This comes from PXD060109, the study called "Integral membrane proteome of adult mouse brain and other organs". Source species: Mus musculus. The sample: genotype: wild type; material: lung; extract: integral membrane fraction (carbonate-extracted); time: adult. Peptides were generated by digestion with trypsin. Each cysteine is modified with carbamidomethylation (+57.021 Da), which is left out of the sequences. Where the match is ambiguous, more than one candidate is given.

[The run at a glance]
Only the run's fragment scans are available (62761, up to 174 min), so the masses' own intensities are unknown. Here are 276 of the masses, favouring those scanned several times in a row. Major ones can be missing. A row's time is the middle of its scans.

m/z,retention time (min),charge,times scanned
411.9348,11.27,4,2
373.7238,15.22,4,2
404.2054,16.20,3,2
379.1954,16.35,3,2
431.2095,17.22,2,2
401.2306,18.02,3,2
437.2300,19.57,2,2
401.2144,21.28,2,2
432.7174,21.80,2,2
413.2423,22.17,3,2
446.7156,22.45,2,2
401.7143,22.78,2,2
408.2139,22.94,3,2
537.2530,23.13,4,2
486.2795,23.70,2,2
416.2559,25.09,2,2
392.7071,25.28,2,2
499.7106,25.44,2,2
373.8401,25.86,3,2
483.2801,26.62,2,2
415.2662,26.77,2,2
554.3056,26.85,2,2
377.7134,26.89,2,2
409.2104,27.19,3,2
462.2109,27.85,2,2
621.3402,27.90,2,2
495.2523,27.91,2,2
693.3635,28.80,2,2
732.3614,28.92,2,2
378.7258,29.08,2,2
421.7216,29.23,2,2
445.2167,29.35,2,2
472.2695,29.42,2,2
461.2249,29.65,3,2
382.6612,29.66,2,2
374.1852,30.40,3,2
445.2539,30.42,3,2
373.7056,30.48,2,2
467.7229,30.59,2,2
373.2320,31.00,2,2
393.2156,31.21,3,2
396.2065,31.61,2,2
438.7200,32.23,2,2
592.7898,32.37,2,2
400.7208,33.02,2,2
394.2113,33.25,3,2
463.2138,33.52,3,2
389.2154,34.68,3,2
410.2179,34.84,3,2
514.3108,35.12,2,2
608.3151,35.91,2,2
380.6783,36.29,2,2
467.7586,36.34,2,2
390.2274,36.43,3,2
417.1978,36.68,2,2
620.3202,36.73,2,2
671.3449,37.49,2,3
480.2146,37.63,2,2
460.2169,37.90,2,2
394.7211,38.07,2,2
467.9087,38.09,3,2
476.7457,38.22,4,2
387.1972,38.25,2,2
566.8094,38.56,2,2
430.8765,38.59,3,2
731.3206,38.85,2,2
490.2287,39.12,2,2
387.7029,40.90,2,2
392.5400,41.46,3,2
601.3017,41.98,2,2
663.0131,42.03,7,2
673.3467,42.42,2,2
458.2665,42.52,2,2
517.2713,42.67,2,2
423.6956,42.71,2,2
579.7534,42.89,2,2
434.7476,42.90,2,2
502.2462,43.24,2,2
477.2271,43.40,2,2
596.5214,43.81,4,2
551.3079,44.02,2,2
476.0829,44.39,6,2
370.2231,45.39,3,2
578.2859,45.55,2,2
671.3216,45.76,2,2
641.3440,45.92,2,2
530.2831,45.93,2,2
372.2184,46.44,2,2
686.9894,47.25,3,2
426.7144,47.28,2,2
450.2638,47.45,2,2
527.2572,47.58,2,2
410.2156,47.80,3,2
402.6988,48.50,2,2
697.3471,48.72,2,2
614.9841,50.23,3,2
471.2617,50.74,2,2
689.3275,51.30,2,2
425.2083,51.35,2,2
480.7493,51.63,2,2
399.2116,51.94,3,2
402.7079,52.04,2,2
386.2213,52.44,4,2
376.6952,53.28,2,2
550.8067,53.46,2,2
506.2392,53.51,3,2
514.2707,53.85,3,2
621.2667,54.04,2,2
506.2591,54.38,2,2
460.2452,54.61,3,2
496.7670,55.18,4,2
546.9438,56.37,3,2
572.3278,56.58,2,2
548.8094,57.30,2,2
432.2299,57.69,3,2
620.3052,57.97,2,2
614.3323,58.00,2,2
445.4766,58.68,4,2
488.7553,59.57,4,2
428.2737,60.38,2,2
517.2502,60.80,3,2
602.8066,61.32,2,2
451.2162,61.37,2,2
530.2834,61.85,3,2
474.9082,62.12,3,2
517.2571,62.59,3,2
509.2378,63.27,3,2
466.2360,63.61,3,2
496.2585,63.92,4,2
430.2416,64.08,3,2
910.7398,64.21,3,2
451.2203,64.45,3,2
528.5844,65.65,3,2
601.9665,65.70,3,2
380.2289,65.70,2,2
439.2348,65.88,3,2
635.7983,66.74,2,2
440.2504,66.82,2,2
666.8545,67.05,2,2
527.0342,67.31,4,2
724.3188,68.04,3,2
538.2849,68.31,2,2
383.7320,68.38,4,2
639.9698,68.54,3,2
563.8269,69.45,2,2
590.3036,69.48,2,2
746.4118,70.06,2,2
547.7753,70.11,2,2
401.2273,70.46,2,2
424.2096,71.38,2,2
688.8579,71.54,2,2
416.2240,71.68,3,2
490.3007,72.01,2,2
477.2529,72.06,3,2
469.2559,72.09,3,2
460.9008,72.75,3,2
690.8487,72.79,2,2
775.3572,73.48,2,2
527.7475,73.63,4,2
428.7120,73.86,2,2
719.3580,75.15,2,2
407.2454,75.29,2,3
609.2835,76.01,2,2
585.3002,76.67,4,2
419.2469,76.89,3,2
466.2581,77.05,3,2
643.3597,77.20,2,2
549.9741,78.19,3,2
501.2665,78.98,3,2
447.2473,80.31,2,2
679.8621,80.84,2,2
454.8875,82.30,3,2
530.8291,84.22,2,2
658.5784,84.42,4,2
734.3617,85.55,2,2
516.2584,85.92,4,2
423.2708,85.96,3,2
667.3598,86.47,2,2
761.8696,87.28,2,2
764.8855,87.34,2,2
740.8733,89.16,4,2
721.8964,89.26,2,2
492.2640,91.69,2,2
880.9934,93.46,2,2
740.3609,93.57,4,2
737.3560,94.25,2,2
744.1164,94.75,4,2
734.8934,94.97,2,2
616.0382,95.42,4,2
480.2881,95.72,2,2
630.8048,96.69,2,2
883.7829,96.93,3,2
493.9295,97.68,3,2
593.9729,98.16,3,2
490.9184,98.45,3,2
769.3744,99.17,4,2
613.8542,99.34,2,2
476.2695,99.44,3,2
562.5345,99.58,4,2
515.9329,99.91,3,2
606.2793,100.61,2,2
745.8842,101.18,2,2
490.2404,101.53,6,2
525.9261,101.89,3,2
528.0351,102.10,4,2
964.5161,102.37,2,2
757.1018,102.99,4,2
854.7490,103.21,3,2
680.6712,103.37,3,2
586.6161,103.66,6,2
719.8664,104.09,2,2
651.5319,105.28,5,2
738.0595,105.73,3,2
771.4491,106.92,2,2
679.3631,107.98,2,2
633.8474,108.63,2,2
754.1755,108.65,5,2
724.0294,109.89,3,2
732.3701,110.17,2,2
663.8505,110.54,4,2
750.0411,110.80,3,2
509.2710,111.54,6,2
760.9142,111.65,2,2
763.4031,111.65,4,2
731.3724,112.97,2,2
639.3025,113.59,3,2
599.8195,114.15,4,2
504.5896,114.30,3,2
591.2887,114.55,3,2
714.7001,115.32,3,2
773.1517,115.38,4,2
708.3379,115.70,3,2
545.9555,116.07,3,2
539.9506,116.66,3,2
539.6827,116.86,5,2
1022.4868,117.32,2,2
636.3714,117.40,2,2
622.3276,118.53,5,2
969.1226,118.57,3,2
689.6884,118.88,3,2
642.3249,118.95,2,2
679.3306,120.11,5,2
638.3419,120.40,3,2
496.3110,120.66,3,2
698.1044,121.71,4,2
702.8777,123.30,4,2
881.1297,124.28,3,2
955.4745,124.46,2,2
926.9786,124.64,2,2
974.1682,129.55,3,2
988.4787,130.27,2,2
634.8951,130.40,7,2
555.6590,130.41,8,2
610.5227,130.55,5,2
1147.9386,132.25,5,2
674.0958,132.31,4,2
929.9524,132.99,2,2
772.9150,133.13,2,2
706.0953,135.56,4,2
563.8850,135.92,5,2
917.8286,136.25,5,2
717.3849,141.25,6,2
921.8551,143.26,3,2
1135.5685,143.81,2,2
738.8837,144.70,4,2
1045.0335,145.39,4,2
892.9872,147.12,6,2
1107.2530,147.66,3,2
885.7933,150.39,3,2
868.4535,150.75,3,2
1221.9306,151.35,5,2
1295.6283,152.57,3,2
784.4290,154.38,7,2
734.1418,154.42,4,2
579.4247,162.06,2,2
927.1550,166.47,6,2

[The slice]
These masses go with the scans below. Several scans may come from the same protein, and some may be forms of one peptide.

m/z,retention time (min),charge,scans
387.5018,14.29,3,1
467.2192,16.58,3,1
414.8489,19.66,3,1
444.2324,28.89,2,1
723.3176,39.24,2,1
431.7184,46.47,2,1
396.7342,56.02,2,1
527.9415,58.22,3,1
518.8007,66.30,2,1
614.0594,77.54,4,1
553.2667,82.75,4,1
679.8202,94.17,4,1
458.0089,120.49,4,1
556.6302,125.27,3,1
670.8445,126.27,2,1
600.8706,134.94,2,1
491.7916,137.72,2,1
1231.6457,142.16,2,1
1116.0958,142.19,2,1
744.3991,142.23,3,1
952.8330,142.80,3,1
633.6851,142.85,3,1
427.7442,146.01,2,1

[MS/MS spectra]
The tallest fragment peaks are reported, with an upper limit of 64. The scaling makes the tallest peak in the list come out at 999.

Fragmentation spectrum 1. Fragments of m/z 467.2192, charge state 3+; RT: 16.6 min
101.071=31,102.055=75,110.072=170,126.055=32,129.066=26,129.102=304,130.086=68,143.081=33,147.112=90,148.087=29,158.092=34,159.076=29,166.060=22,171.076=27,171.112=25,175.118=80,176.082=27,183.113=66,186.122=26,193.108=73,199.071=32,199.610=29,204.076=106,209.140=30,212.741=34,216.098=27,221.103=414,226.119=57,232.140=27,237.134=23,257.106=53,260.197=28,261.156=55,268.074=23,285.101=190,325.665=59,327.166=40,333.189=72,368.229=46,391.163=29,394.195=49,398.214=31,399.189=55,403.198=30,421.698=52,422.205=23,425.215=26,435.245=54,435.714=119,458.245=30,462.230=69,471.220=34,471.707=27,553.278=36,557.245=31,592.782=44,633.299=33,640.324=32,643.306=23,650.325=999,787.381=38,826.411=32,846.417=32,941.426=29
Ranking: {"NTDKN[+0.9840]GEELHGGK": "85%"}
From: Vacuolar protein sorting-associated protein 35 (Vps35, Q9EQH3)
Identified fragments:
Imm-E: 102.055
Imm-H: 110.072
y1-H2O: 129.102
y1-NH3: 130.086
y1: 147.112
y2-H2O: 186.122
b2-NH3: 199.071
y4++: 199.610
b2: 216.098
y3: 261.156
y4: 398.214
y9++: 471.220
y11++: 592.782
y12++: 643.306
y8: 826.411
y9: 941.426

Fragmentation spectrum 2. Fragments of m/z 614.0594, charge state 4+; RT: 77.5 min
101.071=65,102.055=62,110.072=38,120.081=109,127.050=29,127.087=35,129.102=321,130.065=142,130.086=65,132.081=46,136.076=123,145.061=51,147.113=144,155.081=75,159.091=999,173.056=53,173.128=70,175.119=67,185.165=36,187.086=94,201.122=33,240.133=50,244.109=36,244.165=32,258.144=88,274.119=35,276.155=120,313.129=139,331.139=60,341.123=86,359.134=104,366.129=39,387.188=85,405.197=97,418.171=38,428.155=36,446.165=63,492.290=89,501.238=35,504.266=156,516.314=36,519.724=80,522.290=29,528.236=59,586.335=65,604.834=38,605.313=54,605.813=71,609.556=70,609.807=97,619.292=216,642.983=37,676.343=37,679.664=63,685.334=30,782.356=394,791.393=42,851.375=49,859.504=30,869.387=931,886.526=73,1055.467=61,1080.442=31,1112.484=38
Ranking: {"QASLQSEKTEFESESQKLQQK": "90%"}
From: Melanoma inhibitory activity protein 2 (Mia2, Q91ZV0)
Identified fragments:
a1: 101.071
Imm-E: 102.055
Imm-F: 120.081
y1-H2O: 129.102
y1-NH3: 130.086
y1: 147.113
y2-NH3: 258.144
y4: 516.314
p-H2O++++: 609.556
p-NH3++++: 609.807
y11++: 676.343
y17+++: 685.334
y13++: 791.393
y7: 859.504

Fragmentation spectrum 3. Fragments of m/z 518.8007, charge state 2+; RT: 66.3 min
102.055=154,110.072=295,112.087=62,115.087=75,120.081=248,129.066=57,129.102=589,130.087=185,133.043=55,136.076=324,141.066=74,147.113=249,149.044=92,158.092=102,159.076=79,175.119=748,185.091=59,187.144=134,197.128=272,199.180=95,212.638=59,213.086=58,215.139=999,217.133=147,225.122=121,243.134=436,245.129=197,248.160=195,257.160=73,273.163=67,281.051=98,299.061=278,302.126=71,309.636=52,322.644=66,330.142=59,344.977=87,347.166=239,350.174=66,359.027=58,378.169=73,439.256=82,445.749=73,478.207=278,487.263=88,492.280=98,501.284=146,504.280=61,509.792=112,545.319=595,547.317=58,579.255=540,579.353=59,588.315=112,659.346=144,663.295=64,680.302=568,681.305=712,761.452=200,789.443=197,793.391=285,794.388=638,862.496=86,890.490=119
Ranking: {"RIFQPFTK": "85%"}
From: Sodium/nucleoside cotransporter 2 (Slc28a2, O88627)
Identified fragments:
Imm-R-NH3: 112.087
Imm-F: 120.081
y1-H2O: 129.102
y1-NH3: 130.087
y1: 147.113
y2: 248.160
b4++: 273.163
b7++: 445.749
y4: 492.280
p-H2O++: 509.792
b4: 545.319
b6: 789.443
a7: 862.496
b7: 890.490

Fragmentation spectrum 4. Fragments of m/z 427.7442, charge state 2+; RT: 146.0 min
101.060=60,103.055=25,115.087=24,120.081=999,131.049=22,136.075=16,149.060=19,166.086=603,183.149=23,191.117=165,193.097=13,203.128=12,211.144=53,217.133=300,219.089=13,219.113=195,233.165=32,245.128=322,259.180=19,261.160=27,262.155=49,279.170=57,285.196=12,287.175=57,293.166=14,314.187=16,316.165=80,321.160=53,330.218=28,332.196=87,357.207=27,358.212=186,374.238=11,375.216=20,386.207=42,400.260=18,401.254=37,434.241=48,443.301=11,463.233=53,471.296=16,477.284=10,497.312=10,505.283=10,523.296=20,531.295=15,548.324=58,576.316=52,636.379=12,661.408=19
Ranking: {"AFLPFLF": "85%"}
From: Polyprenal reductase (Srd5a3, Q9WUP4)
Identified fragments:
Imm-F: 120.081
y1: 166.086
internal LP-CO: 183.149
a2: 191.117
internal LP: 211.144
internal PF-CO: 217.133
b2: 219.113
internal PF: 245.128
y2-H2O: 261.160
y2: 279.170
b3-H2O: 314.187
b3: 332.196
internal FLP: 358.212
internal LPFL: 471.296
y4-H2O: 505.283
y4: 523.296
a5: 548.324
b5: 576.316
y5: 636.379

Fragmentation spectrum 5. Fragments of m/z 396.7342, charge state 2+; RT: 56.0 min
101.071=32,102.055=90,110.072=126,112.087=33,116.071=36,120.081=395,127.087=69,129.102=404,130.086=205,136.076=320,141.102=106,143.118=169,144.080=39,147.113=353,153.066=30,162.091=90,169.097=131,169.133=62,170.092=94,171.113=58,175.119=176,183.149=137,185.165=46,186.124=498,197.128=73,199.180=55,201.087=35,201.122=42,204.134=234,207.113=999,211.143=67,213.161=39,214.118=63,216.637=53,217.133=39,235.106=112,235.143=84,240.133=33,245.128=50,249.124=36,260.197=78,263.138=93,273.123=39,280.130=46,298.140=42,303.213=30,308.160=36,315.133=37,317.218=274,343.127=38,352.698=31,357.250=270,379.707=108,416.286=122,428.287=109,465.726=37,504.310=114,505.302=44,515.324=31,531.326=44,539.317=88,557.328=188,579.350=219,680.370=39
Ranking: {"NVYVLGK": "98%"}
From: Polyprenal reductase (Srd5a3, Q9WUP4) (or a close relative)
Identified fragments:
y1-H2O: 129.102
y1-NH3: 130.086
Imm-Y: 136.076
y1: 147.113
a2: 186.124
y2: 204.134
b2: 214.118
y3: 317.218
y4: 416.286
y5: 579.350

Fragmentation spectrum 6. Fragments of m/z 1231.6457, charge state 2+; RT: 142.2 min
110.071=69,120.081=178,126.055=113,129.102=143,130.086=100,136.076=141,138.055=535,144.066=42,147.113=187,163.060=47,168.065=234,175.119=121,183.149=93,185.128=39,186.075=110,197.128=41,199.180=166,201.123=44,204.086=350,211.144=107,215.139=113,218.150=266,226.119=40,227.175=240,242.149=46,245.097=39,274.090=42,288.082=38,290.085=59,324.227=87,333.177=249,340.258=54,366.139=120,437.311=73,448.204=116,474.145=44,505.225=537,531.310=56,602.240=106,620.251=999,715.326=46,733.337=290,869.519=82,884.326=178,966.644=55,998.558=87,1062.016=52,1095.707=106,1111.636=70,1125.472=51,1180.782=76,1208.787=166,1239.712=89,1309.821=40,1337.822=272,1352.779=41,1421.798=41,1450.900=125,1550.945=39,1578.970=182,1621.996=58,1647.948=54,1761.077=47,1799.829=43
Ranking: no confident match

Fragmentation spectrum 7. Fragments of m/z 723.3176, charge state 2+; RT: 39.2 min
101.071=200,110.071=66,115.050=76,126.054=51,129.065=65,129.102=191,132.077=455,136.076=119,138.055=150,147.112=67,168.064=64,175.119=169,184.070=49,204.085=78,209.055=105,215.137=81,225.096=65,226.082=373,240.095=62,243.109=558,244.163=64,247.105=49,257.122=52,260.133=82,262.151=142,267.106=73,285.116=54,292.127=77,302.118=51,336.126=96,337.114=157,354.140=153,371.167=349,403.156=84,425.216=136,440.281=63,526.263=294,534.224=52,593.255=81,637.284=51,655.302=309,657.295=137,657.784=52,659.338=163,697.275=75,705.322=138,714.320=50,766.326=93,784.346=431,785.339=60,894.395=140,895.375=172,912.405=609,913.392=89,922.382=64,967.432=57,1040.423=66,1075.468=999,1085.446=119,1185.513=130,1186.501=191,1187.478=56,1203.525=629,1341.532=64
Ranking: {"NQQYQEETYSR": "99%"}
From: Rho guanine nucleotide exchange factor 15 (Arhgef15, Q5FWH6)
Identified fragments:
Imm-Q: 101.071
Imm-Y: 136.076
y1: 175.119
b2-H2O: 225.096
b2-NH3: 226.082
b2: 243.109
internal QQ: 257.122
y2: 262.151
internal QY: 292.127
b3-NH3: 354.140
b3: 371.167
y3: 425.216
y4: 526.263
b4: 534.224
y9-H2O++: 593.255
y5: 655.302
y10-H2O++: 657.295
y10-NH3++: 657.784
y6: 784.346
y7-H2O: 894.395
y7-NH3: 895.375
y7: 912.405
y8: 1075.468
y9-H2O: 1185.513
y9-NH3: 1186.501
y9: 1203.525

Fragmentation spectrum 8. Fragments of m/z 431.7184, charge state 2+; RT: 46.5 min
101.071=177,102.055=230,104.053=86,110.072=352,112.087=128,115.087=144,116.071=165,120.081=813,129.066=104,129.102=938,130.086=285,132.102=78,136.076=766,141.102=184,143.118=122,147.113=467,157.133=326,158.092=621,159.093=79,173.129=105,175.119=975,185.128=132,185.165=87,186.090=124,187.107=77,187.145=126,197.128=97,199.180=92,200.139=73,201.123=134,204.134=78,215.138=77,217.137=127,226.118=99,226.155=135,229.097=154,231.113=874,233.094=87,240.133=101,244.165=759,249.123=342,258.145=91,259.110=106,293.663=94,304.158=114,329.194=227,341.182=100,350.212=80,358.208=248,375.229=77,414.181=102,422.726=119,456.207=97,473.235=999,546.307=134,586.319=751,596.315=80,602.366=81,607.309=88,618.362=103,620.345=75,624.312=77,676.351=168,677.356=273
Ranking: {"EFIDNPK": "99%"}
From: Mitochondrial chaperone BCS1 (Bcs1l, Q9CZP5)
Identified fragments:
a1: 102.055
Imm-F: 120.081
y1-H2O: 129.102
y1-NH3: 130.086
y1: 147.113
y2-H2O: 226.155
y2: 244.165
a2: 249.123
b2-H2O: 259.110
y5++: 293.663
y3-NH3: 341.182
y3: 358.208
y4-NH3: 456.207
y4: 473.235
y5: 586.319

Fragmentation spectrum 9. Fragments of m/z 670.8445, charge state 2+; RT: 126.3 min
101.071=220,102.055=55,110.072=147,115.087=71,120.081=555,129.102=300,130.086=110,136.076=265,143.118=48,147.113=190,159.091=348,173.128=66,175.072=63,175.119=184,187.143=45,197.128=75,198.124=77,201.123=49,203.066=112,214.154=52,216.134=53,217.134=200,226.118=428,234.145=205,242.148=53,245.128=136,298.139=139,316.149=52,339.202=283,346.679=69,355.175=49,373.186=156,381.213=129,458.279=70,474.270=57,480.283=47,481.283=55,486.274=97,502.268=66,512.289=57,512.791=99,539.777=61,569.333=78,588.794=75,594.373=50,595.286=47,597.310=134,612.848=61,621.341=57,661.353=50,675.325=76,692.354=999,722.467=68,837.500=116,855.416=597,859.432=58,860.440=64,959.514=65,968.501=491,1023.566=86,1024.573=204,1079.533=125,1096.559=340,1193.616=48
Ranking: {"FPQLYPFLCR": "99%"}
From: Type 2 lactosamine alpha-2,3-sialyltransferase (St3gal6, Q8VIB3)
Identified fragments:
Imm-Q: 101.071
Imm-F: 120.081
Imm-Y: 136.076
y1: 175.119
internal PQ-CO: 198.124
internal QL-CO: 214.154
a2: 217.134
internal PQ: 226.118
internal QL: 242.148
b2: 245.128
internal PQL: 339.202
y5++: 346.679
b3-H2O: 355.175
b3: 373.186
a4: 458.279
b4: 486.274
internal PQLY: 502.268
y9-NH3++: 588.794
y9++: 597.310
y5-NH3: 675.325
y5: 692.354
y6: 855.416
y7: 968.501
y8-NH3: 1079.533
y8: 1096.559
y9: 1193.616

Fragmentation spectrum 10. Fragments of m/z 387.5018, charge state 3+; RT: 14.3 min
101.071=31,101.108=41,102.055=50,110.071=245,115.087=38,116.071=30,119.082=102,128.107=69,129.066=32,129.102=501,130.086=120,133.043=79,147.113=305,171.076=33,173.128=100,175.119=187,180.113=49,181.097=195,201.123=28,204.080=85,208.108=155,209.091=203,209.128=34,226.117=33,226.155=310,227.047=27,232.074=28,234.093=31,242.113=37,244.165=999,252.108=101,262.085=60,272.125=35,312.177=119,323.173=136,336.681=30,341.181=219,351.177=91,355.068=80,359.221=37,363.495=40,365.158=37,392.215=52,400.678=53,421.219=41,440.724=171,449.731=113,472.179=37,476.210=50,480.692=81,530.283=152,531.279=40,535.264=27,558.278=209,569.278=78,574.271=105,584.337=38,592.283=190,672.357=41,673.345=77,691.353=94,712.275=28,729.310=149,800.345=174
Ranking: {"VTCACQEHR": "99%"}
From: Ras-related protein Rab-34 (Rab34, Q64008)
Identified fragments:
Imm-Q: 101.071
Imm-E: 102.055
Imm-H: 110.071
Imm-C(cam): 133.043
a2: 173.128
y1: 175.119
b2: 201.123
y2: 312.177
y5++: 365.158
y6++: 400.678
y7-NH3++: 472.179
y7++: 480.692
y4: 569.278
y5-NH3: 712.275
y5: 729.310
y6: 800.345

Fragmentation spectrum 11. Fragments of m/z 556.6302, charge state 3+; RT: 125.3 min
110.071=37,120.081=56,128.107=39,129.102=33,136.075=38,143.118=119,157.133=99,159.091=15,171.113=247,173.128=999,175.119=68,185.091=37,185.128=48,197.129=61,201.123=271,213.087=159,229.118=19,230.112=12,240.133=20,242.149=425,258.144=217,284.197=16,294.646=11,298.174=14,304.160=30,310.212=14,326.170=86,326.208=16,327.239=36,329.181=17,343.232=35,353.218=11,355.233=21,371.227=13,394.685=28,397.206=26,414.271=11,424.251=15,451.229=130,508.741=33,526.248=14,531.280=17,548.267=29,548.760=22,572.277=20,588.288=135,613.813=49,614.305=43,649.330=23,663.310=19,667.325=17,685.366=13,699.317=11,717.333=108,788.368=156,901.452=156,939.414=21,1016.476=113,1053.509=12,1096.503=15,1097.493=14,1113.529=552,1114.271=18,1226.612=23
Ranking: {"SLGLALPDLAEHFER": "99%"}
From: Monocarboxylate transporter 11 (Slc16a11, Q5NC32)
Identified fragments:
Imm-H: 110.071
Imm-F: 120.081
internal LG-CO: 143.118
internal LA-CO: 157.133
internal LG: 171.113
a2: 173.128
y1: 175.119
internal PD-CO: 185.091
internal LA: 185.128
b2: 201.123
internal PD: 213.087
internal DL: 229.118
b3-H2O: 240.133
internal GLA: 242.149
b3: 258.144
internal LGL: 284.197
y4++: 294.646
y2: 304.160
internal LPD: 326.170
a4: 343.232
b4-H2O: 353.218
internal LGLA: 355.233
b4: 371.227
y6++: 394.685
internal ALPD: 397.206
b5-H2O: 424.251
y3: 451.229
y8++: 508.741
internal PDLAE: 526.248
y9-H2O++: 548.267
y9-NH3++: 548.760
y4: 588.288
y10++: 613.813
y11++: 649.330
internal PDLAEH: 663.310
y5-H2O: 699.317
y5: 717.333
y6: 788.368
y7: 901.452
y8: 1016.476
y9-NH3: 1096.503
y9: 1113.529
y10: 1226.612

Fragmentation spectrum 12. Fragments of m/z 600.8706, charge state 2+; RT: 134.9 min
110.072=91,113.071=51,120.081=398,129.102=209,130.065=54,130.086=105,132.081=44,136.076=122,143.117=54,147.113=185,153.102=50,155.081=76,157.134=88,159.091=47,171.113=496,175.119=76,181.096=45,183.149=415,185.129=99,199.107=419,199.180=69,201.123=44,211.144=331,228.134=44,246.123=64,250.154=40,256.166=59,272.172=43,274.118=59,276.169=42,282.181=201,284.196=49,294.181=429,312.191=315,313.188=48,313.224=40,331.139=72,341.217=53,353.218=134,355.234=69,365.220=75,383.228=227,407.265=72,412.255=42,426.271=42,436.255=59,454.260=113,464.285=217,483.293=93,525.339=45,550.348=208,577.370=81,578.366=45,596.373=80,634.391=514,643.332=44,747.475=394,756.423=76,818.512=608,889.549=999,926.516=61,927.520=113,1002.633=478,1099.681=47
Ranking: {"TPLAALGLGLFK": "99%"}
From: Monocarboxylate transporter 11 (Slc16a11, Q5NC32)
Identified fragments:
Imm-F: 120.081
y1-H2O: 129.102
y1-NH3: 130.086
y1: 147.113
internal LA-CO: 157.134
a2: 171.113
b2-H2O: 181.096
internal PL-CO: 183.149
internal LA: 185.129
b2: 199.107
internal PL: 211.144
internal GLG: 228.134
internal LAA: 256.166
y2-H2O: 276.169
internal PLA: 282.181
a3: 284.196
y2: 294.181
b3: 312.191
internal AALG: 313.188
internal LGLG: 341.217
internal PLAA: 353.218
a4: 355.234
b4-H2O: 365.220
b4: 383.228
y3: 407.265
a5: 426.271
b5-H2O: 436.255
b5: 454.260
y4: 464.285
y11++: 550.348
y5: 577.370
y6: 634.391
y7: 747.475
y8: 818.512
y9: 889.549
y10: 1002.633
y11: 1099.681

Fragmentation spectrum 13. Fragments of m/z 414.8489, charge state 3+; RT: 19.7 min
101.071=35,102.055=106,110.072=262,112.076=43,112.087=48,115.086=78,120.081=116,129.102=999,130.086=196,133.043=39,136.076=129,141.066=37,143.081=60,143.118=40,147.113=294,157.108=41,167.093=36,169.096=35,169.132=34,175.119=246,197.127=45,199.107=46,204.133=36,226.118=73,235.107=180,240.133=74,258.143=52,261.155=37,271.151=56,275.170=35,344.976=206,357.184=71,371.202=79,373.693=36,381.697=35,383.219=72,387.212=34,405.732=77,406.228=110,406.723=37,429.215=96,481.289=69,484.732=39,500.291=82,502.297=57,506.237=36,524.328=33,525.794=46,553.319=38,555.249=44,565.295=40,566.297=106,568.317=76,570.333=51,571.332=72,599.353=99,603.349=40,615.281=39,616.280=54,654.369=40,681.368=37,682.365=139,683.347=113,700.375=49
Ranking: {"ACDCHPVGAAGK": "99%"}
From: Netrin-1 (Ntn1, O09118) (or a close relative)
Identified fragments:
Imm-H: 110.072
y1-H2O: 129.102
y1-NH3: 130.086
Imm-C(cam): 133.043
y1: 147.113
y2: 204.133
y3-NH3: 258.143
y3: 275.170
y6: 502.297
y10++: 506.237
y7: 599.353

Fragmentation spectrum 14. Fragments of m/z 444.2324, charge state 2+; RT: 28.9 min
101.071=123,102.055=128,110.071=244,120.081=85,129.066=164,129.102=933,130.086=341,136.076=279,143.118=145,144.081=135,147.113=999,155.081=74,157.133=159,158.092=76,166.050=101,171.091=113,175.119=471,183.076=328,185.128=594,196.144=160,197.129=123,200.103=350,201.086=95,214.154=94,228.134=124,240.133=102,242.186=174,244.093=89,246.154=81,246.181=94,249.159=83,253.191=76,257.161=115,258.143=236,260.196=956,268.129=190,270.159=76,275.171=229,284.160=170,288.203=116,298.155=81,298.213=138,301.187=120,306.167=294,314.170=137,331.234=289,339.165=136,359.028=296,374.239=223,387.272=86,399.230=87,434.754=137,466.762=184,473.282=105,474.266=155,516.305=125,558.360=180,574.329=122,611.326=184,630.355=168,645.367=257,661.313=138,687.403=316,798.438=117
Ranking: {"EQNEVIR": "90%"}
From: RUN and FYVE domain-containing protein 1 (Rufy1, Q8BIJ7)
Identified fragments:
Imm-Q: 101.071
a1: 102.055
y1-NH3: 158.092
y1: 175.119
y2: 288.203
y3: 387.272
y5: 630.355

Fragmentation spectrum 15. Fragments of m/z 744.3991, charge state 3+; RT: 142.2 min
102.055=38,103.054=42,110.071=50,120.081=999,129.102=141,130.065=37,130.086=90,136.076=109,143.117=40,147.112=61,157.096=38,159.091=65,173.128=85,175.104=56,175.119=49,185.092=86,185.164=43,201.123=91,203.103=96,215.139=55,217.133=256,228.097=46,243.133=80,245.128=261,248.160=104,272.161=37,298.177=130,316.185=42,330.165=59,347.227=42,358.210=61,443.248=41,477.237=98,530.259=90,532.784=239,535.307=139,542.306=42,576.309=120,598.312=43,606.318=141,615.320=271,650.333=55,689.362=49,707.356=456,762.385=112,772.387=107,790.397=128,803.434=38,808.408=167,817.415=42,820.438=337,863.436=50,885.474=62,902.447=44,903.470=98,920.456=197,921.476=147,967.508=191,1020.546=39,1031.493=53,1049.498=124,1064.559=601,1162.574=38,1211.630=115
Ranking: {"TTLYSLEIVFPFLGDSTVTK": "99%"}
From: Ly6/PLAUR domain-containing protein 2 (Lypd2, Q9DD23)
Identified fragments:
Imm-E: 102.055
Imm-F: 120.081
y1-H2O: 129.102
y1-NH3: 130.086
Imm-Y: 136.076
y1: 147.112
internal SL-CO: 173.128
b2-H2O: 185.092
internal SL: 201.123
b2: 203.103
internal TL: 215.139
internal FP-CO: 217.133
internal LE: 243.133
internal FP: 245.128
y2: 248.160
b3-H2O: 298.177
b3: 316.185
internal SLE: 330.165
y3: 347.227
internal PFL: 358.210
internal SLEI: 443.248
internal PFLGD: 530.259
y10++: 532.784
y5: 535.307
y11++: 606.318
y6: 650.333
y7: 707.356
b7-H2O: 790.397
b7: 808.408
y8: 820.438
b8-H2O: 903.470
y9: 967.508
y10: 1064.559
y11: 1211.630

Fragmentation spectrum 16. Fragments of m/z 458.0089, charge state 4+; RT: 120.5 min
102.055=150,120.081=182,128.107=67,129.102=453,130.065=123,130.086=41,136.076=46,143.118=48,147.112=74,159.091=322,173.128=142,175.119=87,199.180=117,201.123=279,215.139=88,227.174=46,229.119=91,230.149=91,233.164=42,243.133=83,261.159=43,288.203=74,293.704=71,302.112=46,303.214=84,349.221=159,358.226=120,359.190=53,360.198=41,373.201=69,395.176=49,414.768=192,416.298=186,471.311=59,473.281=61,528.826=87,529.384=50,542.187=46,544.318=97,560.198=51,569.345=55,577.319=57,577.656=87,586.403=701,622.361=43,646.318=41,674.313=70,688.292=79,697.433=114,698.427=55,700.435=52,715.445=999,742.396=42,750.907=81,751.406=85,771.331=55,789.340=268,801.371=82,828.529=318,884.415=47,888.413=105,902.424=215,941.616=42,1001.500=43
Ranking: {"VTKEEWDIIEGLIRK": "99%"}
From: 2,4-dienoyl-CoA reductase [(3E)-enoyl-CoA-producing], mitochondrial (Decr1, Q9CQ62)
Identified fragments:
Imm-E: 102.055
y1-H2O: 129.102
y1-NH3: 130.086
y1: 147.112
Imm-W: 159.091
a2: 173.128
internal II-CO: 199.180
b2: 201.123
internal IE-CO: 215.139
internal II: 227.174
internal DI: 229.119
internal TK: 230.149
internal IE: 243.133
y5++: 293.704
internal WD: 302.112
y2: 303.214
y6-H2O++: 349.221
y6++: 358.226
internal TKE: 359.190
y7++: 414.768
y3: 416.298
y8++: 471.311
y9++: 528.826
y4: 529.384
internal EEWD: 560.198
y14+++: 577.319
y14+++ iso1: 577.656
y5: 586.403
y6-H2O: 697.433
y6-NH3: 698.427
y6: 715.445
y12-NH3++: 742.396
y12++: 750.907
y12++ iso1: 751.406
y7: 828.529
b7: 888.413
y8: 941.616
b8: 1001.500

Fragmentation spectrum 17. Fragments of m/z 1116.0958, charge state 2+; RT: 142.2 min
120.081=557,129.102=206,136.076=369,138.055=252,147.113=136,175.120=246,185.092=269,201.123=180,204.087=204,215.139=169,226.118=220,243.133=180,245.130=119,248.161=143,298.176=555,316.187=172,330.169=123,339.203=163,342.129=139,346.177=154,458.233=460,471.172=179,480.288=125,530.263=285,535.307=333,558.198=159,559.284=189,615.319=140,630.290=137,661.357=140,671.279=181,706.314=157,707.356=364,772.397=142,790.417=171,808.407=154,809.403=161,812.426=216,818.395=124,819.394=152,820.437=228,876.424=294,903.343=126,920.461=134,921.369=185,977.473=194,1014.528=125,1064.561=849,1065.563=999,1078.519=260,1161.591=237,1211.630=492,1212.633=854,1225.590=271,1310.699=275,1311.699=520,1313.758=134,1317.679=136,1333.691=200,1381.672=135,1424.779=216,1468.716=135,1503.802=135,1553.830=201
The same neutral mass as scan 15, at another charge and at about the same time. Shared peaks include that scan's b7, y1, y2, y5, y7, y8, y10 and y11.
Ranking: {"TTLYSLEIVFPFLGDSTVTK": "99%"}
From: Ly6/PLAUR domain-containing protein 2 (Lypd2, Q9DD23)
Identified fragments:
Imm-F: 120.081
y1-H2O: 129.102
Imm-Y: 136.076
y1: 147.113
b2-H2O: 185.092
y2: 248.161
b3-H2O: 298.176
b3: 316.187
internal PFLGD: 530.263
y5: 535.307
b6-H2O: 661.357
y7: 707.356
b7: 808.407
b7 iso1: 809.403
y8: 820.437
y10: 1064.561
y19++: 1065.563
y11: 1211.630
y12: 1310.699
Likely co-fragmented peptide: SPEDELSYPQLFTAGMLSGVFTTGIM[+15.9949]TPGER (3+, m/z 1116.53): y1 175.120, y4 458.233, y5 559.284, y6 706.314, y8 876.424, y9 977.473, y10 1078.519, y11 1225.590, y13 1381.672, y14 1468.716

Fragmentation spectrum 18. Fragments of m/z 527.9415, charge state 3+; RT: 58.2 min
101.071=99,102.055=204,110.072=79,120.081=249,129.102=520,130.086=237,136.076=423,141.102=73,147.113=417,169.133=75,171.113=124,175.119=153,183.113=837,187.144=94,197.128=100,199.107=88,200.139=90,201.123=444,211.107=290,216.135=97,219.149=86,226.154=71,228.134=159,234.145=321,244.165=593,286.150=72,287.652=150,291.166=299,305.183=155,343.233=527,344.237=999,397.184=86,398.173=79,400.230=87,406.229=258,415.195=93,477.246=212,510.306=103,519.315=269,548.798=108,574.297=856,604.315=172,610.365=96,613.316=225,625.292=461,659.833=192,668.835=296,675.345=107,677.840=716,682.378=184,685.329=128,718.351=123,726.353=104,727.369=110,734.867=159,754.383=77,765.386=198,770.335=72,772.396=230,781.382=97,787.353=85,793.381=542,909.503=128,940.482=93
Ranking: {"INSDDKNLYLTASK": "99%"}
From: Ras-related protein Rab-34 (Rab34, Q64008)
Identified fragments:
y1-H2O: 129.102
y1-NH3: 130.086
Imm-Y: 136.076
y1: 147.113
a2: 200.139
b2-NH3: 211.107
y2-H2O: 216.135
b2: 228.134
y2: 234.145
y3: 305.183
y4: 406.229
y5: 519.315
y12-H2O++: 668.835
y12++: 677.840
y6: 682.378
b13++: 718.351
y13-NH3++: 726.353
y13++: 734.867
b7-NH3: 770.335
b7: 787.353
y8: 909.503

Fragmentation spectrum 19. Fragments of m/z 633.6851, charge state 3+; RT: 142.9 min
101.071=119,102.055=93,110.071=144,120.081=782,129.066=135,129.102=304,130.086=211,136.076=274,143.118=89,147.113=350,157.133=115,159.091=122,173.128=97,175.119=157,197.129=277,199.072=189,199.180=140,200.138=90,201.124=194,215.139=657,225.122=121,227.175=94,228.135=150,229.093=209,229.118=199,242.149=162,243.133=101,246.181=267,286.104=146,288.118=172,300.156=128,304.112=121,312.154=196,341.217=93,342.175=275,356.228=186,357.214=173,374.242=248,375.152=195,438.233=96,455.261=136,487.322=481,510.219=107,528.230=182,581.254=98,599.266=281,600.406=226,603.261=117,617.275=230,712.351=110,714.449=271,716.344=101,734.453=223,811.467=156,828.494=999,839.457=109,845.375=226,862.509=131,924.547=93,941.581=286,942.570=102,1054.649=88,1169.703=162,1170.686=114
Ranking: {"EISSEAIDLINNLLQVK": "99%"}
From: Serine/threonine-protein kinase D3 (Prkd3, Q8K1Y2)
Identified fragments:
Imm-Q: 101.071
a1: 102.055
y1-H2O: 129.102
y1-NH3: 130.086
y1: 147.113
internal IS-CO: 173.128
internal LI-CO: 199.180
internal IN-CO: 200.138
internal IS: 201.124
a2: 215.139
b2-H2O: 225.122
internal LI: 227.175
internal IN: 228.135
internal NN: 229.093
internal ID: 229.118
internal LQ: 242.149
b2: 243.133
y2: 246.181
internal SSE-H2O: 286.104
internal SEA: 288.118
internal AID: 300.156
internal SSE: 304.112
b3-H2O: 312.154
internal LIN: 341.217
internal INN: 342.175
y3-H2O: 356.228
y3-NH3: 357.214
y3: 374.242
internal SSEA: 375.152
internal LINN: 455.261
y4: 487.322
b5-H2O: 528.230
b6-H2O: 599.266
y5: 600.406
b6: 617.275
b7-H2O: 712.351
y6: 714.449
y7-NH3: 811.467
y7: 828.494
b8: 845.375
y8-NH3: 924.547
y8: 941.581
y9: 1054.649
y10: 1169.703

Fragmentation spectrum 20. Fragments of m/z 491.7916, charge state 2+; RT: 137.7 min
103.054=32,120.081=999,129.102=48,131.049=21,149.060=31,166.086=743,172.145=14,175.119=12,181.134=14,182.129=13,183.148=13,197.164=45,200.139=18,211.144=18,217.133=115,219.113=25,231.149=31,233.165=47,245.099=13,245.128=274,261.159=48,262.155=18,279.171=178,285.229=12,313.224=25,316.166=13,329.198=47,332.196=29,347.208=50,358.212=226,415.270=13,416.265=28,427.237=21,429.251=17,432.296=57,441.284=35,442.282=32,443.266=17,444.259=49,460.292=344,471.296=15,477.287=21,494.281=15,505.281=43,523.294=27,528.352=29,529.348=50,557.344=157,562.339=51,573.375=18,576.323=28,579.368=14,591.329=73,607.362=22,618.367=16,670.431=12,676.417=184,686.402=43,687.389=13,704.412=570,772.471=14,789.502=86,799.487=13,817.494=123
Against scan 4, the neutral mass is about 128.09 Da heavier. Shared peaks include that scan's y1, y2 and y4. Moved by the same mass: that scan's b2 to 347.208 (b3 here), b3 to 460.292 (b4 here), b5 to 704.412 (b6 here).
Ranking: {"KAFLPFLF": "99%"}
From: Polyprenal reductase (Srd5a3, Q9WUP4)
Identified fragments:
Imm-F: 120.081
y1: 166.086
a2: 172.145
b2-H2O: 182.129
internal LP-CO: 183.148
b2: 200.139
internal LP: 211.144
internal PF-CO: 217.133
internal AF: 219.113
internal PF: 245.128
y2-H2O: 261.159
y2: 279.171
b3-H2O: 329.198
internal AFL: 332.196
b3: 347.208
internal FLP: 358.212
internal AFLP: 429.251
a4: 432.296
b4-H2O: 442.282
b4-NH3: 443.266
b4: 460.292
internal LPFL: 471.296
y4-H2O: 505.281
y4: 523.294
a5: 529.348
b5: 557.344
a6: 676.417
b6-H2O: 686.402
b6-NH3: 687.389
b6: 704.412
a7: 789.502
b7-H2O: 799.487
b7: 817.494

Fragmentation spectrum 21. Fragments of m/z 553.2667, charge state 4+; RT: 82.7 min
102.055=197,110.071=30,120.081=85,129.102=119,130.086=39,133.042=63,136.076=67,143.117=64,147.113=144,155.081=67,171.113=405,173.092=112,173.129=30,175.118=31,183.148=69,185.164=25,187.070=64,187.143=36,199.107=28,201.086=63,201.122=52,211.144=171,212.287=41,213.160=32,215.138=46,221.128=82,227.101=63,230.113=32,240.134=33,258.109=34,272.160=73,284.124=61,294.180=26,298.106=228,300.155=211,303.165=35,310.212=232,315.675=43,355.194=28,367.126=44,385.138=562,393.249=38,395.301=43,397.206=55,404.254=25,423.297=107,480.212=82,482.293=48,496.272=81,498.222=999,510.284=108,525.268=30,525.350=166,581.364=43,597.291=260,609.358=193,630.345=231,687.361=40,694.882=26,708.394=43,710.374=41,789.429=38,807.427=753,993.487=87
Ranking: no peptide assigned

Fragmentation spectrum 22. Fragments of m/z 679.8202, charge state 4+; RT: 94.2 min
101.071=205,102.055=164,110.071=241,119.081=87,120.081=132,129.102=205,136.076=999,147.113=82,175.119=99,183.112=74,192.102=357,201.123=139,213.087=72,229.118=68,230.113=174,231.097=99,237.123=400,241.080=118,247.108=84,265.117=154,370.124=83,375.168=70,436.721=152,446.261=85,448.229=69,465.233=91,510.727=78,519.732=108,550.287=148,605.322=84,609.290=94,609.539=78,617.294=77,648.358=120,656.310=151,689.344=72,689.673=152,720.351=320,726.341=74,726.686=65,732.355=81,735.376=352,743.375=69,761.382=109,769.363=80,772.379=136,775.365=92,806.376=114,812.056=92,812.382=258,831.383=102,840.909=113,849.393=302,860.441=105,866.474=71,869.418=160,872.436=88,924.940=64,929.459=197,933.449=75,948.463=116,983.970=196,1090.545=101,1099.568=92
Ranking: {"YTQEEVTQGHSLEDGLGHSSLWSR": "99%"}
From: Sodium/nucleoside cotransporter 2 (Slc28a2, O88627)
Identified fragments:
Imm-Q: 101.071
Imm-E: 102.055
Imm-H: 110.071
Imm-Y: 136.076
y1: 175.119
internal VT-H2O: 183.112
internal VT: 201.123
internal EV: 229.118
internal TQ: 230.113
a2: 237.123
b2-H2O: 247.108
b2: 265.117
b3-H2O: 375.168
y7++: 436.721
y3: 448.229
y8++: 465.233
y10++: 550.287
y18+++: 656.310
y19+++: 689.344
y19+++ iso1: 689.673
y13-NH3++: 720.351
y20+++: 732.355
y6: 735.376
y14++: 772.379
y21+++: 775.365
y15++: 840.909
y16++: 869.418
y7: 872.436
y17-NH3++: 924.940
y8: 929.459
y17++: 933.449
y18++: 983.970
y10: 1099.568

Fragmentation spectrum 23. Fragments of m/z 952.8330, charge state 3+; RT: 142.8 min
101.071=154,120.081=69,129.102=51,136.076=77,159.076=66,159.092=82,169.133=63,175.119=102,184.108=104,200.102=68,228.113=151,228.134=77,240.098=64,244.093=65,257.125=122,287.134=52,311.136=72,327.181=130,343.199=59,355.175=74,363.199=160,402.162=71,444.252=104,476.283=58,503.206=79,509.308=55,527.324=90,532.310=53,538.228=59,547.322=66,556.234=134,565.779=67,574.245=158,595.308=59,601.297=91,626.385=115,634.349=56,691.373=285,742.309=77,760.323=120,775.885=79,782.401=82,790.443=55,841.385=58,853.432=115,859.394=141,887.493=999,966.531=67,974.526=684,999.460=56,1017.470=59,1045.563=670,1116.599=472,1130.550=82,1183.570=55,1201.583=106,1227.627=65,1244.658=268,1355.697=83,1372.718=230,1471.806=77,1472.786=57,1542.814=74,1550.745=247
Ranking: {"SAQDTAWVSALALAVQQAASPVGSALSTR": "99%"}
From: Monocarboxylate transporter 11 (Slc16a11, Q5NC32)
Identified fragments:
Imm-Q: 101.071
b2: 159.076
Imm-W: 159.092
y1: 175.119
internal AQ: 200.102
internal VQ: 228.134
internal QD: 244.093
internal QQ: 257.125
b3: 287.134
internal SALA: 343.199
y3: 363.199
b4: 402.162
y9++: 444.252
y4: 476.283
b5: 503.206
y5: 547.322
b6-H2O: 556.234
b6: 574.245
y6: 634.349
y7: 691.373
b7-H2O: 742.309
b7: 760.323
y8: 790.443
b8-H2O: 841.385
b8: 859.394
y9: 887.493
y10: 974.526
b10-H2O: 999.460
b10: 1017.470
y11: 1045.563
y12: 1116.599
b11: 1130.550
b12-H2O: 1183.570
b12: 1201.583
y13-NH3: 1227.627
y13: 1244.658
y14-NH3: 1355.697
y14: 1372.718
y16: 1542.814

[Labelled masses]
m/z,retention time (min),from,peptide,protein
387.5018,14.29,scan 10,VTCACQEHR,Rab34
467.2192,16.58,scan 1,NTDKN[+0.9840]GEELHGGK,Vps35
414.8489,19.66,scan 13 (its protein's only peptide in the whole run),ACDCHPVGAAGK,Ntn1 (or a close relative) (rests on one peptide)
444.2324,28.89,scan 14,EQNEVIR,Rufy1
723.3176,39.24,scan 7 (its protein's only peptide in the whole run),NQQYQEETYSR,Arhgef15 (rests on one peptide)
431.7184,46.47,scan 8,EFIDNPK,Bcs1l
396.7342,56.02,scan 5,NVYVLGK,Srd5a3 (or a close relative)
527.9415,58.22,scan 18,INSDDKNLYLTASK,Rab34
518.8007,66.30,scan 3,RIFQPFTK,Slc28a2
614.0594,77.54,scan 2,QASLQSEKTEFESESQKLQQK,Mia2
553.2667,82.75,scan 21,unknown,-
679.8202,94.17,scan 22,YTQEEVTQGHSLEDGLGHSSLWSR,Slc28a2
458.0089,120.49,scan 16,VTKEEWDIIEGLIRK,Decr1
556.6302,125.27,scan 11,SLGLALPDLAEHFER,Slc16a11
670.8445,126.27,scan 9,FPQLYPFLCR,St3gal6
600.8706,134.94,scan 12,TPLAALGLGLFK,Slc16a11
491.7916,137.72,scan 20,KAFLPFLF,Srd5a3
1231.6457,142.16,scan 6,unknown,-
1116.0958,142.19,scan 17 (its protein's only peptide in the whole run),TTLYSLEIVFPFLGDSTVTK,Lypd2 (rests on one peptide)
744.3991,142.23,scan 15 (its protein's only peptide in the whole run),TTLYSLEIVFPFLGDSTVTK,Lypd2 (rests on one peptide)
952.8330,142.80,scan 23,SAQDTAWVSALALAVQQAASPVGSALSTR,Slc16a11
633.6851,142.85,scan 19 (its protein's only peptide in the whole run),EISSEAIDLINNLLQVK,Prkd3 (rests on one peptide)
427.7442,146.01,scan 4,AFLPFLF,Srd5a3

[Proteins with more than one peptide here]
- Scans 3 and 22: 2 peptides of Sodium/nucleoside cotransporter 2 (Slc28a2, O88627). These scans cover residues 36-67 of its 660 residues.
- Scans 4, 5 and 20: 3 peptides of Polyprenal reductase (Srd5a3, Q9WUP4). These scans cover residues 199-205 and 323-330 of its 330 residues. 1 of the peptides could also come from a close relative.
- Scans 10 and 18: 2 peptides of Ras-related protein Rab-34 (Rab34, Q64008). These scans cover residues 36-44 and 239-252 of its 259 residues.
- Scans 11, 12 and 23: 3 peptides of Monocarboxylate transporter 11 (Slc16a11, Q5NC32). These scans cover residues 34-77 and 205-216 of its 447 residues.